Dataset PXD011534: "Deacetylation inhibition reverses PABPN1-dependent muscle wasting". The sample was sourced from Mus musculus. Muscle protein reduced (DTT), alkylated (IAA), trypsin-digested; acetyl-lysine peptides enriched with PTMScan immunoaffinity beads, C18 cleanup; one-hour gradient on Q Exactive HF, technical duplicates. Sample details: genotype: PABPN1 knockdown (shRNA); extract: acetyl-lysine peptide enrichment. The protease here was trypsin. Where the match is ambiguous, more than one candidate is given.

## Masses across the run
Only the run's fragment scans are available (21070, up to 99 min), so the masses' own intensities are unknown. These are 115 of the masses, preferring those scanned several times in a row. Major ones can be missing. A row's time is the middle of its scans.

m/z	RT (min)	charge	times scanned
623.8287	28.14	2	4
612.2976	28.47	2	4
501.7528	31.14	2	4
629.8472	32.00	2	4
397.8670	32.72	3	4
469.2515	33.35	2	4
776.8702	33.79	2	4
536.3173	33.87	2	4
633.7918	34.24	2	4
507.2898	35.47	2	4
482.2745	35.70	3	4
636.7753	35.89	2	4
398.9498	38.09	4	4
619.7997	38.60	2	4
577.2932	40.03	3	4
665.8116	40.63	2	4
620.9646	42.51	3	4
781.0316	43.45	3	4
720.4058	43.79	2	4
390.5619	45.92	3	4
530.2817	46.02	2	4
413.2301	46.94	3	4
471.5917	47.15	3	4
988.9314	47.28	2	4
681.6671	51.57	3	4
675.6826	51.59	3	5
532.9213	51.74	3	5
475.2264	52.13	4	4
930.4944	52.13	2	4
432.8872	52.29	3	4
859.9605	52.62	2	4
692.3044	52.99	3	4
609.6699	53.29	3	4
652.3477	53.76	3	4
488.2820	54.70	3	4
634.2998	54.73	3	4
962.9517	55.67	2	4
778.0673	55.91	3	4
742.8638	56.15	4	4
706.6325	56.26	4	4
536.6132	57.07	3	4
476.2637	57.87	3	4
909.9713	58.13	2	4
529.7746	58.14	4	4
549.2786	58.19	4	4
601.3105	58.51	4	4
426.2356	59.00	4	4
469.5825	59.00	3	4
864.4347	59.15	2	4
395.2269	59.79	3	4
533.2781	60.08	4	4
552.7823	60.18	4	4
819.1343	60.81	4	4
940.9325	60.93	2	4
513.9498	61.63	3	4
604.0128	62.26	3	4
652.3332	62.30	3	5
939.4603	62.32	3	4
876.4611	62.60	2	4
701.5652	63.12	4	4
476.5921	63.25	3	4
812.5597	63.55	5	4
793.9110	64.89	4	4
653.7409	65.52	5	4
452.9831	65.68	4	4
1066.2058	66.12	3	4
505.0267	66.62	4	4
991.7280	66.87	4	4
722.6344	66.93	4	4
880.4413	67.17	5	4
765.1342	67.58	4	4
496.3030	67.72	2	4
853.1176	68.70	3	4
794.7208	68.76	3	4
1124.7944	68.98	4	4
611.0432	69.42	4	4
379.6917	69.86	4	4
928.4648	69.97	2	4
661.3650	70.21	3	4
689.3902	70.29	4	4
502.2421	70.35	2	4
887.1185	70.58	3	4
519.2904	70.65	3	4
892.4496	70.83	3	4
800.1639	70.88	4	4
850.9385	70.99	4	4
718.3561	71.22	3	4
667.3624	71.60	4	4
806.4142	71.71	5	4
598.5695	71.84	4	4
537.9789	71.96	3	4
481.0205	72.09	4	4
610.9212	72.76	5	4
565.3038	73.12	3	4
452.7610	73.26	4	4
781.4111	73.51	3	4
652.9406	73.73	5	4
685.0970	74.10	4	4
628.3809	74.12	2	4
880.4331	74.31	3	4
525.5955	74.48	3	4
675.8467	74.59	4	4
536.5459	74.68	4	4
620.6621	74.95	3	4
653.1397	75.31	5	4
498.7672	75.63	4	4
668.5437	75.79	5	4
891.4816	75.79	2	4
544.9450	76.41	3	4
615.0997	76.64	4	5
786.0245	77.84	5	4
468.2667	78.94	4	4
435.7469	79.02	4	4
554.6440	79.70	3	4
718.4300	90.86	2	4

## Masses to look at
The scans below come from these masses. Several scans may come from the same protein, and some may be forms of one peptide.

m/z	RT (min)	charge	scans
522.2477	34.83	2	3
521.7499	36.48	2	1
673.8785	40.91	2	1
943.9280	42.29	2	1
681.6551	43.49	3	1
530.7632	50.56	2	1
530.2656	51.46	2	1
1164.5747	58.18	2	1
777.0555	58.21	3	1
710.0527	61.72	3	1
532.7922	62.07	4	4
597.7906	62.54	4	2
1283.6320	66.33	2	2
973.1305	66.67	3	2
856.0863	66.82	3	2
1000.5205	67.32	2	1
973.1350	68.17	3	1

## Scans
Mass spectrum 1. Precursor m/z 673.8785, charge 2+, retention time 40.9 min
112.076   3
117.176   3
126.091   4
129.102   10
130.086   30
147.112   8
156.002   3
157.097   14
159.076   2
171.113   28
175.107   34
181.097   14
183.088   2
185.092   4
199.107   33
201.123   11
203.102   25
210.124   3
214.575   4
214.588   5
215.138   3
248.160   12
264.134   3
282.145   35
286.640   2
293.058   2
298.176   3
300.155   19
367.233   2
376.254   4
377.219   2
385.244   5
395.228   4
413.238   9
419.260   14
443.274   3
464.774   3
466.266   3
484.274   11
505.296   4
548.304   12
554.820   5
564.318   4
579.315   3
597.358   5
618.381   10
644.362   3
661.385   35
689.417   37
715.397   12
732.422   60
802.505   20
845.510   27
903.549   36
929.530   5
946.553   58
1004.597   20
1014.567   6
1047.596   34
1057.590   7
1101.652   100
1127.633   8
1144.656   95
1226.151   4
Possible peptides: {"TTPTTLALEK[Carbamyl]TK": "fairly confident"}
Peak identities: y1 at 147.112; y2 at 248.160; y3 at 419.260; y4 at 548.304; y5 at 661.385; y6 at 732.422; y7 at 845.510; y8 at 946.553; y9 at 1047.596; y10 at 1144.656; b2 at 203.102; b3 at 300.155; y1-H2O at 129.102; y1-NH3 at 130.086; y5-NH3 at 644.362; y6-NH3 at 715.397; y8-NH3 at 929.530; y8-H2O++ at 464.774; y10-NH3 at 1127.633; y10-NH3++ at 564.318; b2-H2O at 185.092; b3-H2O at 282.145; a2 at 175.107; int(TP-CO) at 171.113; int(TP-H2O) at 181.097; int(TP) at 199.107; int(TL) at 215.138; int(PTTL) at 413.238; int(PTTLA) at 484.274; int(PTTLAL) at 597.358

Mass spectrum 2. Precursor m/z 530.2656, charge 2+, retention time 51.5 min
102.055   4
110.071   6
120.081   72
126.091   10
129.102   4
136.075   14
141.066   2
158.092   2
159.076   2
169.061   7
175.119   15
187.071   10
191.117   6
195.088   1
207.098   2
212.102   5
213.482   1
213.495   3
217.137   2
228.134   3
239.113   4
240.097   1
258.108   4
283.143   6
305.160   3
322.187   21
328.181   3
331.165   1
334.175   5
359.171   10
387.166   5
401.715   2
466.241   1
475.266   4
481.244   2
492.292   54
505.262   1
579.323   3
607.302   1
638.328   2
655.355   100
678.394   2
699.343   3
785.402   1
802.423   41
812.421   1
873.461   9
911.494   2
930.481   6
Possible peptides: {"EGAFYK[Acetyl]FR": "confident"}
Peak identities: y1 at 175.119; y2 at 322.187; y3 at 492.292; y4 at 655.355; y4++ at 328.181; y5 at 802.423; y5++ at 401.715; y6 at 873.461; y7 at 930.481; b2 at 187.071; b3 at 258.108; y1-NH3 at 158.092; y2-NH3 at 305.160; y3-NH3 at 475.266; y4-NH3 at 638.328; y5-NH3 at 785.402; b2-H2O at 169.061; b3-H2O at 240.097; b4-H2O at 387.166; a1 at 102.055; a2 at 159.076; int(YK[Acetyl]) at 334.175; int(FYK[Acetyl]) at 481.244; imm(F) at 120.081; imm(K(ac)-NH3) at 126.091; imm(Y) at 136.075

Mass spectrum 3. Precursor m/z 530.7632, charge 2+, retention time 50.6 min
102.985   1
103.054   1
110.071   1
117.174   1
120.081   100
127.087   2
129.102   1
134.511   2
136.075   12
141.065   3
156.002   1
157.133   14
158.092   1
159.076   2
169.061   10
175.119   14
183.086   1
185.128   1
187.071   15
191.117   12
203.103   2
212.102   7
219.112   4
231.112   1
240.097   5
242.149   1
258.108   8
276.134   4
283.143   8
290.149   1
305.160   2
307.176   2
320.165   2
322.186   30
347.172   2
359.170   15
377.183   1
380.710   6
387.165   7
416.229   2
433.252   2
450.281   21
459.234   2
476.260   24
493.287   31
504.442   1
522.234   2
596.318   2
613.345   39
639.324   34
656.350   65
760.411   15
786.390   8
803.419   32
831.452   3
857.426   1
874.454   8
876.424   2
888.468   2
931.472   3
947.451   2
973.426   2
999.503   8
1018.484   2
Relative to scan 2, this peptide measures about 1.00 Da heavier. Recurring here: scan 2's b2, b3, y1 and y2. Moved by the same mass: scan 2's y3 to 493.287, y4 to 656.350, y5 to 803.419, y6 to 874.454, y7 to 931.472.
Possible peptides: {"EGAFYK[Carbamyl]FR": "fairly confident"}
Peak identities: y1 at 175.119; y2 at 322.186; y3 at 493.287; y4 at 656.350; y5 at 803.419; y6 at 874.454; y7 at 931.472; b2 at 187.071; b3 at 258.108; y1-NH3 at 158.092; y2-NH3 at 305.160; y3-NH3 at 476.260; y4-NH3 at 639.324; y4-NH3++ at 320.165; y5-NH3 at 786.390; y6-NH3 at 857.426; b2-H2O at 169.061; b3-H2O at 240.097; b4-H2O at 387.165; a2 at 159.076; int(AF-CO) at 191.117; int(AF) at 219.112; int(GAF) at 276.134; imm(F) at 120.081; imm(Y) at 136.075

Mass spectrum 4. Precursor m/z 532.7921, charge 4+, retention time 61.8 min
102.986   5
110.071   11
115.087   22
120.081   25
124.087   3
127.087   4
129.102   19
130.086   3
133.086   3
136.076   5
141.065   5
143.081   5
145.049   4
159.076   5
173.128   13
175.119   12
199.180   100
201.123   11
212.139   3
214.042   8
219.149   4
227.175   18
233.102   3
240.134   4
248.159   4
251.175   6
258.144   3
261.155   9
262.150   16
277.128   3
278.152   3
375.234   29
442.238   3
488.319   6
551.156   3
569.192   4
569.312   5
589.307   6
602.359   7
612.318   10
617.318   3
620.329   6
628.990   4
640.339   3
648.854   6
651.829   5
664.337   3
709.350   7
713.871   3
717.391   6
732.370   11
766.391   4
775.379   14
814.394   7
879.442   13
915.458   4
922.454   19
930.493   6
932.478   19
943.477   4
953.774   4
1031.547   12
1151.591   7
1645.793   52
Possible peptides: {"LIGTEK[Acetyl]FHKVTNDNLLSR with an M+1 precursor": "fairly confident", "LIGTEKFHK[Acetyl]VTNDNLLSR with an M+1 precursor": "doubtful"}
Peak identities (first sequence): y1 at 175.119; y2 at 262.150; y3 at 375.234; y4 at 488.319; y5 at 602.359; y6 at 717.391; y8 at 932.478; y9 at 1031.547; y11++ at 648.854; b2 at 227.175; y8-NH3 at 915.458; y11-NH3++ at 640.339; y12-NH3++ at 713.871; a2 at 199.180; int(GT-H2O) at 141.065; int(GT) at 159.076; int(VT-CO) at 173.128; int(VT) at 201.123; imm(H) at 110.071; imm(F) at 120.081

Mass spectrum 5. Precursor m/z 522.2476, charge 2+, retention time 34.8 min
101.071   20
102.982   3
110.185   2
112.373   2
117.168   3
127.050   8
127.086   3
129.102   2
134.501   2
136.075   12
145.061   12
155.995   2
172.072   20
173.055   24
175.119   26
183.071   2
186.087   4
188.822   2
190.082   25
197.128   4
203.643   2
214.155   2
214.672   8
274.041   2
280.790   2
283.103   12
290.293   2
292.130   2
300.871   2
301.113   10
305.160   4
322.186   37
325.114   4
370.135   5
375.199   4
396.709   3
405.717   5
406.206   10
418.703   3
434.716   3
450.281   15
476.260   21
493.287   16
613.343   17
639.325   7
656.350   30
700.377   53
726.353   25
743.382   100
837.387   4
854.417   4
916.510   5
Possible peptides: {"DGQSYK[Carbamyl]FR": "fairly confident"}
Peak identities: y1 at 175.119; y2 at 322.186; y3 at 493.287; y4 at 656.350; y5 at 743.382; b2 at 173.055; b3 at 301.113; y2-NH3 at 305.160; y3-NH3 at 476.260; y4-NH3 at 639.325; y5-NH3 at 726.353; y6-NH3 at 854.417; b3-H2O at 283.103; b4-H2O at 370.135; a2 at 145.061; int(GQ) at 186.087; imm(Q) at 101.071; imm(Y) at 136.075

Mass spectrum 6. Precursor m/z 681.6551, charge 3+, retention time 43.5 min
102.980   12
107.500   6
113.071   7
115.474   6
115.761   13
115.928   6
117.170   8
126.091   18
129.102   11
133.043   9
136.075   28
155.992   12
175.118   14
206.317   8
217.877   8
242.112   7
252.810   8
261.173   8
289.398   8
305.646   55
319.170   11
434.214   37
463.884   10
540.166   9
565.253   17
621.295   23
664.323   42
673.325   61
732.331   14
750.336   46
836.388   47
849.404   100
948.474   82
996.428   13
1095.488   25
Possible peptides: {"RSDSGK[Acetyl]YC[Carbamidomethyl]VVVENSTGSR": "confident"}
Peak identities: y1 at 175.118; y3 at 319.170; y6 at 621.295; y7 at 750.336; y8 at 849.404; y9 at 948.474; b6 at 673.325; b7 at 836.388; b9 at 1095.488; y7-H2O at 732.331; imm(K(ac)-NH3) at 126.091; imm(C(cam)) at 133.043; imm(Y) at 136.075

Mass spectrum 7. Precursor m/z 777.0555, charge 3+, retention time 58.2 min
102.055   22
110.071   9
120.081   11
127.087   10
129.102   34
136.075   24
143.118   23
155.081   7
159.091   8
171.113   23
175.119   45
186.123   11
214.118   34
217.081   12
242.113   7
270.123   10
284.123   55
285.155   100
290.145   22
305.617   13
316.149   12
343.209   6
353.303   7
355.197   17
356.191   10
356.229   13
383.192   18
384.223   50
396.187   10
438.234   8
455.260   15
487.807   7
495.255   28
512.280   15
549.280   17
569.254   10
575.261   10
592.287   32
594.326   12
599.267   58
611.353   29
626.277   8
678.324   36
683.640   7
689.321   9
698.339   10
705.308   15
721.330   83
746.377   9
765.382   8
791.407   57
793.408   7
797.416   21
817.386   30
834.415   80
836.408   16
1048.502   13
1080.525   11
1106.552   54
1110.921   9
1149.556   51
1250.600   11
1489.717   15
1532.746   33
Possible peptides: {"AVNVAGVGEPGEVTDVIEMK[Acetyl]DR with an M+2 precursor": "fairly confident"}
Peak identities: y1 at 175.119; y2 at 290.145; b2 at 171.113; b3 at 285.155; b4 at 384.223; b5 at 455.260; b6 at 512.280; b7 at 611.353; b9 at 797.416; b12 at 1080.525; b5-NH3 at 438.234; b6-NH3 at 495.255; b7-NH3 at 594.326; a2 at 143.118; a4 at 356.229; int(GVG) at 214.118; int(GEP) at 284.123; int(VTD) at 316.149; int(VGEP) at 383.192; int(PGEVTD) at 599.267; imm(E) at 102.055

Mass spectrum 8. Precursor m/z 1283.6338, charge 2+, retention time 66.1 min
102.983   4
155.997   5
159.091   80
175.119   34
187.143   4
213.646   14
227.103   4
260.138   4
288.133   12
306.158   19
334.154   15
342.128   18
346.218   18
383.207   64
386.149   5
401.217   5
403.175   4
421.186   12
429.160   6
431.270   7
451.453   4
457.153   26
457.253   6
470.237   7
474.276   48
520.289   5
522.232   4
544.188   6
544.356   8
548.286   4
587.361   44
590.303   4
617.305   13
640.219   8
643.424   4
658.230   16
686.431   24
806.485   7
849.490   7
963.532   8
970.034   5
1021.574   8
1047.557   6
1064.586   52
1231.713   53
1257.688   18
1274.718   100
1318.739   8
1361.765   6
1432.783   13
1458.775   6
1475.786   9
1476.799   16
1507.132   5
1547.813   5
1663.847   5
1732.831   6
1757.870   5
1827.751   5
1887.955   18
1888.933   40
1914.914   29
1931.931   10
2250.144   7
Possible peptides: {"LTWFSPEDDGGSPITNYVIQK[Carbamyl]R": "fairly confident"}
Peak identities: y1 at 175.119; y2 at 346.218; y3 at 474.276; y4 at 587.361; y5 at 686.431; y6 at 849.490; y7 at 963.532; y8 at 1064.586; y10 at 1274.718; y11 at 1361.765; y13 at 1475.786; y17 at 1931.931; b3 at 401.217; b4 at 548.286; y3-NH3 at 457.253; y8-NH3 at 1047.557; y10-NH3 at 1257.688; y13-NH3 at 1458.775; y17-NH3 at 1914.914; b3-H2O at 383.207; b5-H2O at 617.305; a2 at 187.143; a4 at 520.289; int(PE) at 227.103; int(TW-CO) at 260.138; int(TW) at 288.133; int(WF-CO) at 306.158; int(WF) at 334.154; int(PED) at 342.128; int(WFS-H2O) at 403.175; int(WFS) at 421.186; int(SPED) at 429.160; int(PEDD) at 457.153; int(TWFS) at 522.232; imm(W) at 159.091; y13 isotope at 1476.799

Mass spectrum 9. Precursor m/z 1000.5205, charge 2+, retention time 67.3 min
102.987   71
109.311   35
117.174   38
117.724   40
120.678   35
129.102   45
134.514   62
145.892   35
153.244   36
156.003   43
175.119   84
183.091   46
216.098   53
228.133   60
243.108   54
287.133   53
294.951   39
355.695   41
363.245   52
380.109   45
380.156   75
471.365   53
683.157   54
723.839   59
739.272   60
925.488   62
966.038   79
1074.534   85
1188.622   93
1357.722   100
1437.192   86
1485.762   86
Possible peptides: {"QNATVQGLIQGK[Acetyl]SYFFR with an M+1 precursor": "leaning"}
Peak identities: y1 at 175.119; y8 at 1074.534; y11 at 1357.722; b2 at 243.108; int(NAT) at 287.133

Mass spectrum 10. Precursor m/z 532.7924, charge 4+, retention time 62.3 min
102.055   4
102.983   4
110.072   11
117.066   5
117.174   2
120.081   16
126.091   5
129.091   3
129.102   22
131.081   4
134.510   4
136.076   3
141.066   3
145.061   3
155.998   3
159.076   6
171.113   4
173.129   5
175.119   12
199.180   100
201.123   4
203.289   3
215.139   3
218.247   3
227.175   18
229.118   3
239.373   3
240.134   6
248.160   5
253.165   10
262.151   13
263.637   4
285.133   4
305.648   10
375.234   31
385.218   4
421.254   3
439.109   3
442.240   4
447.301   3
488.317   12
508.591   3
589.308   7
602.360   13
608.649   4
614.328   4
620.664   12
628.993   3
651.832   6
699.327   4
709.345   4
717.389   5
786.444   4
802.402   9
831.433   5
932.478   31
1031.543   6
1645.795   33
Possible peptides: {"LIGTEKFHK[Acetyl]VTNDNLLSR with an M+1 precursor": "tentative", "LIGTEK[Acetyl]FHKVTNDNLLSR with an M+1 precursor": "tentative"}
Peak identities (first sequence): y1 at 175.119; y2 at 262.151; y3 at 375.234; y4 at 488.317; y5 at 602.360; y6 at 717.389; y7 at 831.433; y8 at 932.478; y9 at 1031.543; b2 at 227.175; a2 at 199.180; int(GT-CO) at 131.081; int(GT-H2O) at 141.066; int(GT) at 159.076; int(IG) at 171.113; int(VT-CO) at 173.129; int(VT) at 201.123; int(FH) at 285.133; imm(E) at 102.055; imm(H) at 110.072; imm(F) at 120.081; imm(K(ac)-NH3) at 126.091

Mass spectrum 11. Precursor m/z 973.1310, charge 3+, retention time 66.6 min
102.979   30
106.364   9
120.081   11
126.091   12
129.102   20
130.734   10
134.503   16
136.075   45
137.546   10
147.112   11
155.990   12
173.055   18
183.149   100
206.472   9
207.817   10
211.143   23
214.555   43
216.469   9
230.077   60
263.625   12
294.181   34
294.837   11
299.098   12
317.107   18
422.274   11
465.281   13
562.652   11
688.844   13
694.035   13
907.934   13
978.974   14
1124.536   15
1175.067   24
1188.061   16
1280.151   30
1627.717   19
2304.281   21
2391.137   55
Possible peptides: {"DGGSPITGYLVEYQEEGDKDWIK[Carbamyl]FK": "doubtful", "DGGSPITGYLVEYQEEGDK[Carbamyl]DWIKFK": "doubtful"}
Peak identities (first sequence): y1 at 147.112; y2 at 294.181; y3 at 465.281; y15++ at 978.974; y19 at 2391.137; b2 at 173.055; b3 at 230.077; b4 at 317.107; y1-H2O at 129.102; b4-H2O at 299.098; imm(F) at 120.081; imm(Y) at 136.075

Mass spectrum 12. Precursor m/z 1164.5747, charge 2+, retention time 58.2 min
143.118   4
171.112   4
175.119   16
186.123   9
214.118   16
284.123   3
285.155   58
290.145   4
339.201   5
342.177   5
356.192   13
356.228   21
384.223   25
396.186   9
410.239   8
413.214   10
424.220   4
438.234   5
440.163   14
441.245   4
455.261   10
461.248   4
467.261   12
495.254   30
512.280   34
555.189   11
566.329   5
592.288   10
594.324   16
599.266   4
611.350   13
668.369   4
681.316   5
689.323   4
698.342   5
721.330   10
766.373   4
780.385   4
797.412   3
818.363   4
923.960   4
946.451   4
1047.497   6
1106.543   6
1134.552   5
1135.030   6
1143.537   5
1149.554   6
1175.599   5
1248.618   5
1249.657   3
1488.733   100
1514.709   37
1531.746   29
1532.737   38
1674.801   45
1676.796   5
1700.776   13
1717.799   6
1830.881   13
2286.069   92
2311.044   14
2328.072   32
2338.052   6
Possible peptides: {"AVNVAGVGEPGEVTDVIEMK[Carbamyl]DR": "fairly confident"}
Peak identities: y1 at 175.119; y2 at 290.145; y3 at 461.248; y4 at 592.288; y5 at 721.330; y9 at 1149.554; y10 at 1248.618; y13 at 1531.746; y13++ at 766.373; y15 at 1717.799; b2 at 171.112; b3 at 285.155; b4 at 384.223; b5 at 455.261; b6 at 512.280; b7 at 611.350; b8 at 668.369; b9 at 797.412; y13-NH3 at 1514.709; y15-NH3 at 1700.776; b5-NH3 at 438.234; b6-NH3 at 495.254; b7-NH3 at 594.324; b9-NH3 at 780.385; a2 at 143.118; a4 at 356.228; int(GVG) at 214.118; int(GEP) at 284.123; int(NVAG) at 342.177; int(PGEVTD) at 599.266; y13 isotope at 1532.737

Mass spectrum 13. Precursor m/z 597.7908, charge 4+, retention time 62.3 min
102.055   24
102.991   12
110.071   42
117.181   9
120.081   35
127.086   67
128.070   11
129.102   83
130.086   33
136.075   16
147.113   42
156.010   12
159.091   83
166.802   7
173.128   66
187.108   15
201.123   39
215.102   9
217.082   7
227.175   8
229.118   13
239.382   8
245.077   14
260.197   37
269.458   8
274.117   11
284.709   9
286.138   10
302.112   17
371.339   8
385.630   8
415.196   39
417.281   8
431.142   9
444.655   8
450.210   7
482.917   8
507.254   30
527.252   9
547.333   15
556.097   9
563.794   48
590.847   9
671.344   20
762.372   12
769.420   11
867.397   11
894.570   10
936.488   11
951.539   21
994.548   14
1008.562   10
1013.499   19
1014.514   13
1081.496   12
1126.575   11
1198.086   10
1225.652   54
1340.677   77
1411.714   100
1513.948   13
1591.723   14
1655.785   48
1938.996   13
Possible peptides: {"IDWFK[Acetyl]DEADVLEDDRTHIK with an M+1 precursor": "confident"}
Peak identities: y1 at 147.113; y2 at 260.197; y8 at 1013.499; y8++ at 507.254; y9 at 1126.575; y9++ at 563.794; y10 at 1225.652; y11 at 1340.677; y12 at 1411.714; y14 at 1655.785; b2 at 229.118; b3 at 415.196; y1-H2O at 129.102; y1-NH3 at 130.086; y13-NH3++ at 762.372; a2 at 201.123; int(DV-CO) at 187.108; int(DV) at 215.102; int(DE-CO) at 217.082; int(DE) at 245.077; int(DW-CO) at 274.117; int(K[Acetyl]D) at 286.138; int(DW) at 302.112; int(DEAD) at 431.142; imm(E) at 102.055; imm(H) at 110.071; imm(F) at 120.081; imm(W) at 159.091

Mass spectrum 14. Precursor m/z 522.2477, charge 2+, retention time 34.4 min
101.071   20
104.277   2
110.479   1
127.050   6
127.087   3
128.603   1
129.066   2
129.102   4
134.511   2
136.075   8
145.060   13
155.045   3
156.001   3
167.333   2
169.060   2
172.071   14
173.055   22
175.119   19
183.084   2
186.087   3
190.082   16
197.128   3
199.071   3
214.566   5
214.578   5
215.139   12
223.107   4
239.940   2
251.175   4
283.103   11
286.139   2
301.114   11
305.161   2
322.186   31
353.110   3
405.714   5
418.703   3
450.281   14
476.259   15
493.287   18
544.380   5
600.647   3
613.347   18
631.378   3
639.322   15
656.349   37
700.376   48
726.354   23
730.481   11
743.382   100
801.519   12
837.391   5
The same precursor as scan 5 and at about the same time. The peaks in common include that scan's b2, b3, y1, y2, y3, y4 and y5.
Possible peptides: {"DGQSYK[Carbamyl]FR": "fairly confident"}
Peak identities: y1 at 175.119; y2 at 322.186; y3 at 493.287; y4 at 656.349; y5 at 743.382; b2 at 173.055; b3 at 301.114; y2-NH3 at 305.161; y3-NH3 at 476.259; y4-NH3 at 639.322; y5-NH3 at 726.354; b2-H2O at 155.045; b3-H2O at 283.103; a2 at 145.060; int(GQ) at 186.087; imm(Q) at 101.071; imm(Y) at 136.075

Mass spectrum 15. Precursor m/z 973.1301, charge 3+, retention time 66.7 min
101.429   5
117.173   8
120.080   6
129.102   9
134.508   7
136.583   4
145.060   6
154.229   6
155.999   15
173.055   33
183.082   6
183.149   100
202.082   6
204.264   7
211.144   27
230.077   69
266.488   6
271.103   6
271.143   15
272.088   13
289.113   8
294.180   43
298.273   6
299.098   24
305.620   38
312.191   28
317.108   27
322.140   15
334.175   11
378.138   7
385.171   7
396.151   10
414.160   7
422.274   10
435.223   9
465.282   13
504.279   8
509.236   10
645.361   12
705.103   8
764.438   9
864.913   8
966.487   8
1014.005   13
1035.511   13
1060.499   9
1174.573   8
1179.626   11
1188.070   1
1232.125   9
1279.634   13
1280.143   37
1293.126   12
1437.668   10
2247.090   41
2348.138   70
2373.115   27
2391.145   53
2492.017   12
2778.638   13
Possible peptides: {"DGGSPITGYLVEYQEEGDKDWIK[Carbamyl]FK": "leaning", "DGGSPITGYLVEYQEEGDK[Carbamyl]DWIKFK": "doubtful"}
Peak identities (first sequence): y2 at 294.180; y3 at 465.282; y5 at 764.438; y13++ at 864.913; y16++ at 1035.511; y19 at 2391.145; b2 at 173.055; b3 at 230.077; b4 at 317.108; b5 at 414.160; y1-H2O at 129.102; y19-H2O at 2373.115; b4-H2O at 299.098; b5-H2O at 396.151; b6-H2O at 509.236; a2 at 145.060; a3 at 202.082; a4 at 289.113; int(PIT) at 312.191; int(TGY) at 322.140; int(GYL) at 334.175; int(ITGY) at 435.223; int(PITGYL) at 645.361; imm(F) at 120.080

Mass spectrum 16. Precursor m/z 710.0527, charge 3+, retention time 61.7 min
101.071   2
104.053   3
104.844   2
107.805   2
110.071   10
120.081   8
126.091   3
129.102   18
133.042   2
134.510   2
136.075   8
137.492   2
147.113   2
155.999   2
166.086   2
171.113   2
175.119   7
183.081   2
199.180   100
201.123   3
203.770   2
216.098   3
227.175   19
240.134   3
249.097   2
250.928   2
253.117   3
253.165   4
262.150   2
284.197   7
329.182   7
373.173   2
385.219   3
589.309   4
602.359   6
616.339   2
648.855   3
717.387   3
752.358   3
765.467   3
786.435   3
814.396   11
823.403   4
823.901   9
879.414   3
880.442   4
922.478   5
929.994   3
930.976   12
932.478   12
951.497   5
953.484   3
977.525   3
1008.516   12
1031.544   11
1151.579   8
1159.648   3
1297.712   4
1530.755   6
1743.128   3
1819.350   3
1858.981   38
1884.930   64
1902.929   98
Possible peptides: {"LIGTEK[Carbamyl]FHKVTNDNLLSR": "doubtful"}
Peak identities: y1 at 175.119; y2 at 262.150; y5 at 602.359; y6 at 717.387; y8 at 932.478; y9 at 1031.544; y10 at 1159.648; y11++ at 648.855; y16++ at 951.497; b2 at 227.175; b3 at 284.197; b11 at 1297.712; b17++ at 977.525; y7-NH3 at 814.396; y16-NH3 at 1884.930; a2 at 199.180; int(IG) at 171.113; int(VT) at 201.123; int(TN) at 216.098; imm(H) at 110.071; imm(F) at 120.081

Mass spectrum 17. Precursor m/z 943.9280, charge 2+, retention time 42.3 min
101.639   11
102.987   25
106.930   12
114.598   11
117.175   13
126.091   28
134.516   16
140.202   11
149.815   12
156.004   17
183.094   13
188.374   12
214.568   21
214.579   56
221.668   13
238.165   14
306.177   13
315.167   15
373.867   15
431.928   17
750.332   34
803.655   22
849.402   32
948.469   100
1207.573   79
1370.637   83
Compared with scan 6, the neutral mass is about 156.10 Da lighter. Recurring here: that scan's y7, y8 and y9.
Possible peptides: {"SDSGK[Acetyl]YC[Carbamidomethyl]VVVENSTGSR": "fairly confident"}
Peak identities: y7 at 750.332; y8 at 849.402; y9 at 948.469; y11 at 1207.573; y12 at 1370.637; int(SGK[Acetyl]) at 315.167; imm(K(ac)-NH3) at 126.091

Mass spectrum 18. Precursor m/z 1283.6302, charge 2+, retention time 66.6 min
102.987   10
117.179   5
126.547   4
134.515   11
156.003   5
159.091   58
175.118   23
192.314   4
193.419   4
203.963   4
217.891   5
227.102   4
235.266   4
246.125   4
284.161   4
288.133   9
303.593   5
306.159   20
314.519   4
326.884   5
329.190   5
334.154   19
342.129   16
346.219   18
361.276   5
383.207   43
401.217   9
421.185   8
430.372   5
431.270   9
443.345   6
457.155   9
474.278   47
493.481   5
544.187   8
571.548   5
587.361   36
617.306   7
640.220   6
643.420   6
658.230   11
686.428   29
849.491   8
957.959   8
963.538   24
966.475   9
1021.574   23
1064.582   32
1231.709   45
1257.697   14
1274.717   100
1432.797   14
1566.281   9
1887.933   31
Same precursor as scan 8 and at about the same time. The peaks in common include that scan's y2, y3, y4, y5, y6, y7, y8 and y10.
Possible peptides: {"LTWFSPEDDGGSPITNYVIQK[Carbamyl]R": "fairly confident"}
Peak identities: y1 at 175.118; y2 at 346.219; y3 at 474.278; y4 at 587.361; y5 at 686.428; y6 at 849.491; y7 at 963.538; y8 at 1064.582; y10 at 1274.717; y17++ at 966.475; b3 at 401.217; y2-NH3 at 329.190; y10-NH3 at 1257.697; y17-NH3++ at 957.959; b3-H2O at 383.207; b5-H2O at 617.306; int(PE) at 227.102; int(TW) at 288.133; int(WF-CO) at 306.159; int(WF) at 334.154; int(PED) at 342.129; int(WFS) at 421.185; int(PEDD) at 457.155; imm(W) at 159.091

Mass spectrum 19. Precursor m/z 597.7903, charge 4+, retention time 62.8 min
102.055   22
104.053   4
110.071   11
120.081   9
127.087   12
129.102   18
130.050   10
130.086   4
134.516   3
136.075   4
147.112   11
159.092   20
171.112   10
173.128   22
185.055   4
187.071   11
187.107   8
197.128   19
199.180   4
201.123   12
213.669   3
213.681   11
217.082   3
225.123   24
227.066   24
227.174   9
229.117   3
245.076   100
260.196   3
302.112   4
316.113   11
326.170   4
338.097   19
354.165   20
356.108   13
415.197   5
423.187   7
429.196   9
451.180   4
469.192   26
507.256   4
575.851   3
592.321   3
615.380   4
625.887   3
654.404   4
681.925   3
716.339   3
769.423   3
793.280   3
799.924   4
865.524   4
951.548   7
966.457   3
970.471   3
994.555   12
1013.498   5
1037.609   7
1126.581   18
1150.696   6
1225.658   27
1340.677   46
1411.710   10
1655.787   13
Possible peptides: {"IDWFK[Acetyl]DEADVLEDDRTHIK with an M+1 precursor": "confident"}
Peak identities: y1 at 147.112; y2 at 260.196; y5 at 654.404; y6 at 769.423; y8 at 1013.498; y8++ at 507.256; y9 at 1126.581; y10 at 1225.658; y11 at 1340.677; y12 at 1411.710; y14 at 1655.787; b2 at 229.117; b3 at 415.197; y1-H2O at 129.102; y1-NH3 at 130.086; a2 at 201.123; int(DEA) at 316.113; imm(E) at 102.055; imm(H) at 110.071; imm(F) at 120.081; imm(W) at 159.092

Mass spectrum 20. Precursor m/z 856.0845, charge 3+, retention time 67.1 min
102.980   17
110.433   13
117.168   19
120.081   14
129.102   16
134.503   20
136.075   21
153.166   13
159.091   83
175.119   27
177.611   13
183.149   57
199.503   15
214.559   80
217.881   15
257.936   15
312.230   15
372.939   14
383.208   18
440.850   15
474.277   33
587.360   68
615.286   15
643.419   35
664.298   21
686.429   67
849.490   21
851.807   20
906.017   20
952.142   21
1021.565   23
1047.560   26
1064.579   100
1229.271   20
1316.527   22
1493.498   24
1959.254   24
Possible peptides: {"LTWFSPEDDGGSPITNYVIQK[Carbamyl]R": "tentative"}
Peak identities: y1 at 175.119; y3 at 474.277; y4 at 587.360; y5 at 686.429; y6 at 849.490; y8 at 1064.579; y8-NH3 at 1047.560; b3-H2O at 383.208; imm(F) at 120.081; imm(Y) at 136.075; imm(W) at 159.091

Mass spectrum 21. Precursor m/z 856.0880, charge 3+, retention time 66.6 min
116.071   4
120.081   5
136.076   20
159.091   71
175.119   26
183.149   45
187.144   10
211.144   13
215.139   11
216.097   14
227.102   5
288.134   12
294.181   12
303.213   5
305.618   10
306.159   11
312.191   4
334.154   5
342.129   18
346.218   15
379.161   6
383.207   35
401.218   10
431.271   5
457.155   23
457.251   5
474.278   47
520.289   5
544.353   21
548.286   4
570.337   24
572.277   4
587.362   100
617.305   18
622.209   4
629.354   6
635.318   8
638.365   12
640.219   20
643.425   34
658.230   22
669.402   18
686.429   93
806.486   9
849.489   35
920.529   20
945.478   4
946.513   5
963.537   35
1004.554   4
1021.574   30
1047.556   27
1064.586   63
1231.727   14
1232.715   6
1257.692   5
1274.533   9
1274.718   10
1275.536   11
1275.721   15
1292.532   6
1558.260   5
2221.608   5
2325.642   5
Same neutral mass as scan 18, in a different charge state and at about the same time. Shared peaks include scan 18's y2, y3, y4, y5, y6, y7, y8 and y10.
Possible peptides: {"LTWFSPEDDGGSPITNYVIQK[Carbamyl]R": "fairly confident"}
Peak identities: y1 at 175.119; y2 at 346.218; y3 at 474.278; y4 at 587.362; y4++ at 294.181; y5 at 686.429; y6 at 849.489; y7 at 963.537; y8 at 1064.586; y10 at 1274.718; b2 at 215.139; b3 at 401.218; b4 at 548.286; b5 at 635.318; b12 at 1292.532; y3-NH3 at 457.251; y4-NH3 at 570.337; y5-NH3 at 669.402; y7-NH3 at 946.513; y8-NH3 at 1047.556; y10-NH3 at 1257.692; y10-NH3++ at 629.354; b3-H2O at 383.207; b5-H2O at 617.305; b12-H2O at 1274.533; a2 at 187.144; a4 at 520.289; int(PI-CO) at 183.149; int(PI) at 211.144; int(TN) at 216.097; int(PE) at 227.102; int(TW) at 288.134; int(WF-CO) at 306.159; int(PIT) at 312.191; int(WF) at 334.154; int(PED) at 342.129; int(TNY) at 379.161; int(PEDD) at 457.155; imm(F) at 120.081; imm(Y) at 136.076; imm(W) at 159.091; b12-H2O isotope at 1275.536; y10 isotope at 1275.721

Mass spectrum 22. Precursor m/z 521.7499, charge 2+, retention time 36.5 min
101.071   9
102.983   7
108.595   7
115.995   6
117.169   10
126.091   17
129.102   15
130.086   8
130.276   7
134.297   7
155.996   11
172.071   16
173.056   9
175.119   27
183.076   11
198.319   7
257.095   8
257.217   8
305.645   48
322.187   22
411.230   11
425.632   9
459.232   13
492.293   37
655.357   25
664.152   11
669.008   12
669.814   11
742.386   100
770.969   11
Relative to scan 5, the neutral mass is about 1.00 Da lighter. Recurring here: scan 5's b2, y1 and y2. Shifted by that mass: scan 5's y3 to 492.293, y4 to 655.357, y5 to 742.386.
Possible peptides: {"DGQSYK[Acetyl]FR": "confident"}
Peak identities: y1 at 175.119; y2 at 322.187; y3 at 492.293; y4 at 655.357; y5 at 742.386; b2 at 173.056; imm(Q) at 101.071; imm(K(ac)-NH3) at 126.091

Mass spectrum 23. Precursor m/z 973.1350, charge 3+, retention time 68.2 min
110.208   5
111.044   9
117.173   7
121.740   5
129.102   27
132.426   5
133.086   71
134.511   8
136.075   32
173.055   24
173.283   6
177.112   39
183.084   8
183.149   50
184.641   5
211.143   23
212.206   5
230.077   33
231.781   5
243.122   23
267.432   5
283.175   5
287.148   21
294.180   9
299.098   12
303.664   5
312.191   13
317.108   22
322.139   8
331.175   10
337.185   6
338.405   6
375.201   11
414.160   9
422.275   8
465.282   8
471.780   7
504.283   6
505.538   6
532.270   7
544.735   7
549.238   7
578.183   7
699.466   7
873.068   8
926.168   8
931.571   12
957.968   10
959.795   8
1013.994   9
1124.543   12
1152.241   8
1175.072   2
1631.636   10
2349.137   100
Possible peptides: {"DGGSPITGYLVEYQEEGDK[Acetyl]DWIKFK with an M+1 precursor": "fairly confident"}
Peak identities: y2 at 294.180; y3 at 422.275; b2 at 173.055; b3 at 230.077; b4 at 317.108; b5 at 414.160; y1-H2O at 129.102; b4-H2O at 299.098; imm(Y) at 136.075

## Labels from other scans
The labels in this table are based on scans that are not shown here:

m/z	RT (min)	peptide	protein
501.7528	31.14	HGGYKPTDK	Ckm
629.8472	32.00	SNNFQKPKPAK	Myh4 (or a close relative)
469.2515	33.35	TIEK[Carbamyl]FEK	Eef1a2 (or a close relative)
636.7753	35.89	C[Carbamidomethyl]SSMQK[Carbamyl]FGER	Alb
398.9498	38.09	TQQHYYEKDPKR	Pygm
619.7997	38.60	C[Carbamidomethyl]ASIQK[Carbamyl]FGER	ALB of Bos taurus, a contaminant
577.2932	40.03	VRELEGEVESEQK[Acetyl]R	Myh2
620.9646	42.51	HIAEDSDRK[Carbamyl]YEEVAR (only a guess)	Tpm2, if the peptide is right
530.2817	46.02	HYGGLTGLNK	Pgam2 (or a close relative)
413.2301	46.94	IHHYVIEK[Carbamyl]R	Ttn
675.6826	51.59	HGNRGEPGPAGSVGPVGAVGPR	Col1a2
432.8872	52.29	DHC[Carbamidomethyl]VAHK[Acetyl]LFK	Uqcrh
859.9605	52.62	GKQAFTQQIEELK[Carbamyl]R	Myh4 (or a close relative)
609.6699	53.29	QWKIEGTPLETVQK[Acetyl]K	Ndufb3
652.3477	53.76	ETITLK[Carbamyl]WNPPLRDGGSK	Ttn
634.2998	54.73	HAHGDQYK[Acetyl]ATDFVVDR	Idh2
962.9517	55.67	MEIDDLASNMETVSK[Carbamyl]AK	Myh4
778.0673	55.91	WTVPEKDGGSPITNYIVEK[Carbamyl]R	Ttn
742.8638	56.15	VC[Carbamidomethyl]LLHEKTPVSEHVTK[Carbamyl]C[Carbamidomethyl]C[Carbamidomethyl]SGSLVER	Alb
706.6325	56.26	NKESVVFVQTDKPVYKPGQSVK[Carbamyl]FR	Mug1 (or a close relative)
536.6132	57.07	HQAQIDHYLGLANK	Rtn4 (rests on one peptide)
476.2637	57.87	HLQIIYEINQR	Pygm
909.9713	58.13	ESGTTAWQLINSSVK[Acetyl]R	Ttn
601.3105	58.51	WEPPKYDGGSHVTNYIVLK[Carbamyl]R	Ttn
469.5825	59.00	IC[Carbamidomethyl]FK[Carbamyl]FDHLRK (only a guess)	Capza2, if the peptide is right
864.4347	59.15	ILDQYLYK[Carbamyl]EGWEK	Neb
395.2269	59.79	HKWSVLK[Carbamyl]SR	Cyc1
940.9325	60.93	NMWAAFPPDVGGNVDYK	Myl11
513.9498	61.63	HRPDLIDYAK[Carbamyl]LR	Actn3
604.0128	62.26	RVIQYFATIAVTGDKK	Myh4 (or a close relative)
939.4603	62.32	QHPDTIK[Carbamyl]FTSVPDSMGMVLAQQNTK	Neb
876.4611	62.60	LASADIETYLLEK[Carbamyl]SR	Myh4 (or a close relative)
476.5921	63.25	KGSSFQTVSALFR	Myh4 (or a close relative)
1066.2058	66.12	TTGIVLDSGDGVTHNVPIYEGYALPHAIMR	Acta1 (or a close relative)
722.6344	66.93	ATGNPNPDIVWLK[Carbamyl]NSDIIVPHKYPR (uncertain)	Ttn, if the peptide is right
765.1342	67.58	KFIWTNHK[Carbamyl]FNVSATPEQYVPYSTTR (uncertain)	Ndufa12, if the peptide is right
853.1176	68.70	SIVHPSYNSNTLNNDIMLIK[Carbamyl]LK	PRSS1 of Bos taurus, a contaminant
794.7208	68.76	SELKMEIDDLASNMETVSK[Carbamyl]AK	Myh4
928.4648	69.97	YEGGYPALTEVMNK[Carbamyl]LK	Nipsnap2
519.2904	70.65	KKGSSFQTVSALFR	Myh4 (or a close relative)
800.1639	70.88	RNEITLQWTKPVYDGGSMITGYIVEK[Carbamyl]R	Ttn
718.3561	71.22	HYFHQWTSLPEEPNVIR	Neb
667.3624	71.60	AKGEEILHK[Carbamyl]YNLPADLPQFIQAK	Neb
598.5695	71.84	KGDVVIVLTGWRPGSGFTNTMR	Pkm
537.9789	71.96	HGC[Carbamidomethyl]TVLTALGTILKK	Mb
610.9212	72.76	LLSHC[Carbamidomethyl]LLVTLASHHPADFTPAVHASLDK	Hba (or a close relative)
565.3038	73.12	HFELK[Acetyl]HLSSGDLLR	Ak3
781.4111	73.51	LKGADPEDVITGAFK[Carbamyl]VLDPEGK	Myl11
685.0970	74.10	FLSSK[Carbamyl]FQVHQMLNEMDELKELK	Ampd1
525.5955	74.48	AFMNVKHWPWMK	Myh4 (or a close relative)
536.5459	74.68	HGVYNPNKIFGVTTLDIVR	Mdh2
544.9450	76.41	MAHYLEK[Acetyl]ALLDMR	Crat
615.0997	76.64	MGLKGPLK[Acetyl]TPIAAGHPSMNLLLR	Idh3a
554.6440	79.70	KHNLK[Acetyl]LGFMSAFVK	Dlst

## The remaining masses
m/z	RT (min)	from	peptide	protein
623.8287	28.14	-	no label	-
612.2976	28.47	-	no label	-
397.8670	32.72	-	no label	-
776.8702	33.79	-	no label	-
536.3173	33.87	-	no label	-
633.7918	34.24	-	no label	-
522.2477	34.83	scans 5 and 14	DGQSYK[Carbamyl]FR	Ttn
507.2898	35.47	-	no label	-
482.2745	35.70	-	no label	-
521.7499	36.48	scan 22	DGQSYK[Acetyl]FR	Ttn
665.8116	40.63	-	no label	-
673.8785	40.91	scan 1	TTPTTLALEK[Carbamyl]TK	Ttn
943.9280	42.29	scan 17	SDSGK[Acetyl]YC[Carbamidomethyl]VVVENSTGSR	Ttn
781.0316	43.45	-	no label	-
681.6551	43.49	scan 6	RSDSGK[Acetyl]YC[Carbamidomethyl]VVVENSTGSR	Ttn
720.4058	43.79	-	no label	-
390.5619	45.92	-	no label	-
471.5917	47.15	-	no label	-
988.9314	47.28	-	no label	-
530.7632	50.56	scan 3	EGAFYK[Carbamyl]FR	Ttn
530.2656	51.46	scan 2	EGAFYK[Acetyl]FR	Ttn
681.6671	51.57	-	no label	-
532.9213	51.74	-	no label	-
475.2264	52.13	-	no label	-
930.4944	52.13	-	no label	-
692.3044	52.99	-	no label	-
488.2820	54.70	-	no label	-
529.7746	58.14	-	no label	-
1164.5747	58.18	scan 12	AVNVAGVGEPGEVTDVIEMK[Carbamyl]DR	Ttn
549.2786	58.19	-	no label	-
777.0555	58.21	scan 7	AVNVAGVGEPGEVTDVIEMK[Acetyl]DR with an M+2 precursor	Ttn
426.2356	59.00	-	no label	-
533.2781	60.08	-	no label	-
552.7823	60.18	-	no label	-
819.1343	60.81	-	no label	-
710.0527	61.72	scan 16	LIGTEK[Carbamyl]FHKVTNDNLLSR (only a guess)	Ttn, if the peptide is right
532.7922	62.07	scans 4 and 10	LIGTEK[Acetyl]FHKVTNDNLLSR with an M+1 precursor (site uncertain)	Ttn
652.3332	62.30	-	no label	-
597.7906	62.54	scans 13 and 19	IDWFK[Acetyl]DEADVLEDDRTHIK with an M+1 precursor	Ttn
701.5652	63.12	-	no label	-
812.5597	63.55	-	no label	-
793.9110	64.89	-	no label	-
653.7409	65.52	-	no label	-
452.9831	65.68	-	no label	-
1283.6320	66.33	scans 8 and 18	LTWFSPEDDGGSPITNYVIQK[Carbamyl]R	Ttn
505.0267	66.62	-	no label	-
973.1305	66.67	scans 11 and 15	DGGSPITGYLVEYQEEGDKDWIK[Carbamyl]FK (site uncertain)	Ttn
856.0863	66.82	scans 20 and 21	LTWFSPEDDGGSPITNYVIQK[Carbamyl]R	Ttn
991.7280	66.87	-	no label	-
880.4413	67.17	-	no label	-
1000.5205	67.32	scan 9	QNATVQGLIQGK[Acetyl]SYFFR with an M+1 precursor (uncertain)	Ttn, if the peptide is right
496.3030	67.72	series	likely a PEG-type polymer or detergent, one of a series 44.026 Da apart in neutral mass	-
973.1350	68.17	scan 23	DGGSPITGYLVEYQEEGDK[Acetyl]DWIKFK with an M+1 precursor	Ttn
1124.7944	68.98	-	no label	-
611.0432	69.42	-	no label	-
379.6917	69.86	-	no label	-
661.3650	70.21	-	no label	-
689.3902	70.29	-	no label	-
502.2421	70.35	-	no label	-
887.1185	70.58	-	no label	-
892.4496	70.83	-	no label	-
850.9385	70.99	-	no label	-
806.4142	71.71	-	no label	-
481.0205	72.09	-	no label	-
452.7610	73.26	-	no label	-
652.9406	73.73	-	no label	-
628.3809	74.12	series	likely a PEG-type polymer or detergent, one of a series 44.026 Da apart in neutral mass	-
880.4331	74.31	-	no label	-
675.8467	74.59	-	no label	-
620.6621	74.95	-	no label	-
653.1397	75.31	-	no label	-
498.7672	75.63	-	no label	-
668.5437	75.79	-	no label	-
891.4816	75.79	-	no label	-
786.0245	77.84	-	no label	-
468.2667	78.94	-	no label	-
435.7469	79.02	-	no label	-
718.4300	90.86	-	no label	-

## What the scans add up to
- Scans 1, 2, 3, 4, 5, 6, 7, 8, 10, 12, 13, 14, 15, 17, 18, 19, 21, 22 and 23: 10 peptides of Titin (Ttn, A2ASS6). These scans cover residues 18276-18283, 18286-18307, 18424-18445, 18546-18563, 18639-18669, 18672-18689, 18970-18977 and 19225-19249 of its 35213 residues. Scans 9, 11, 16 and 20 may belong here too.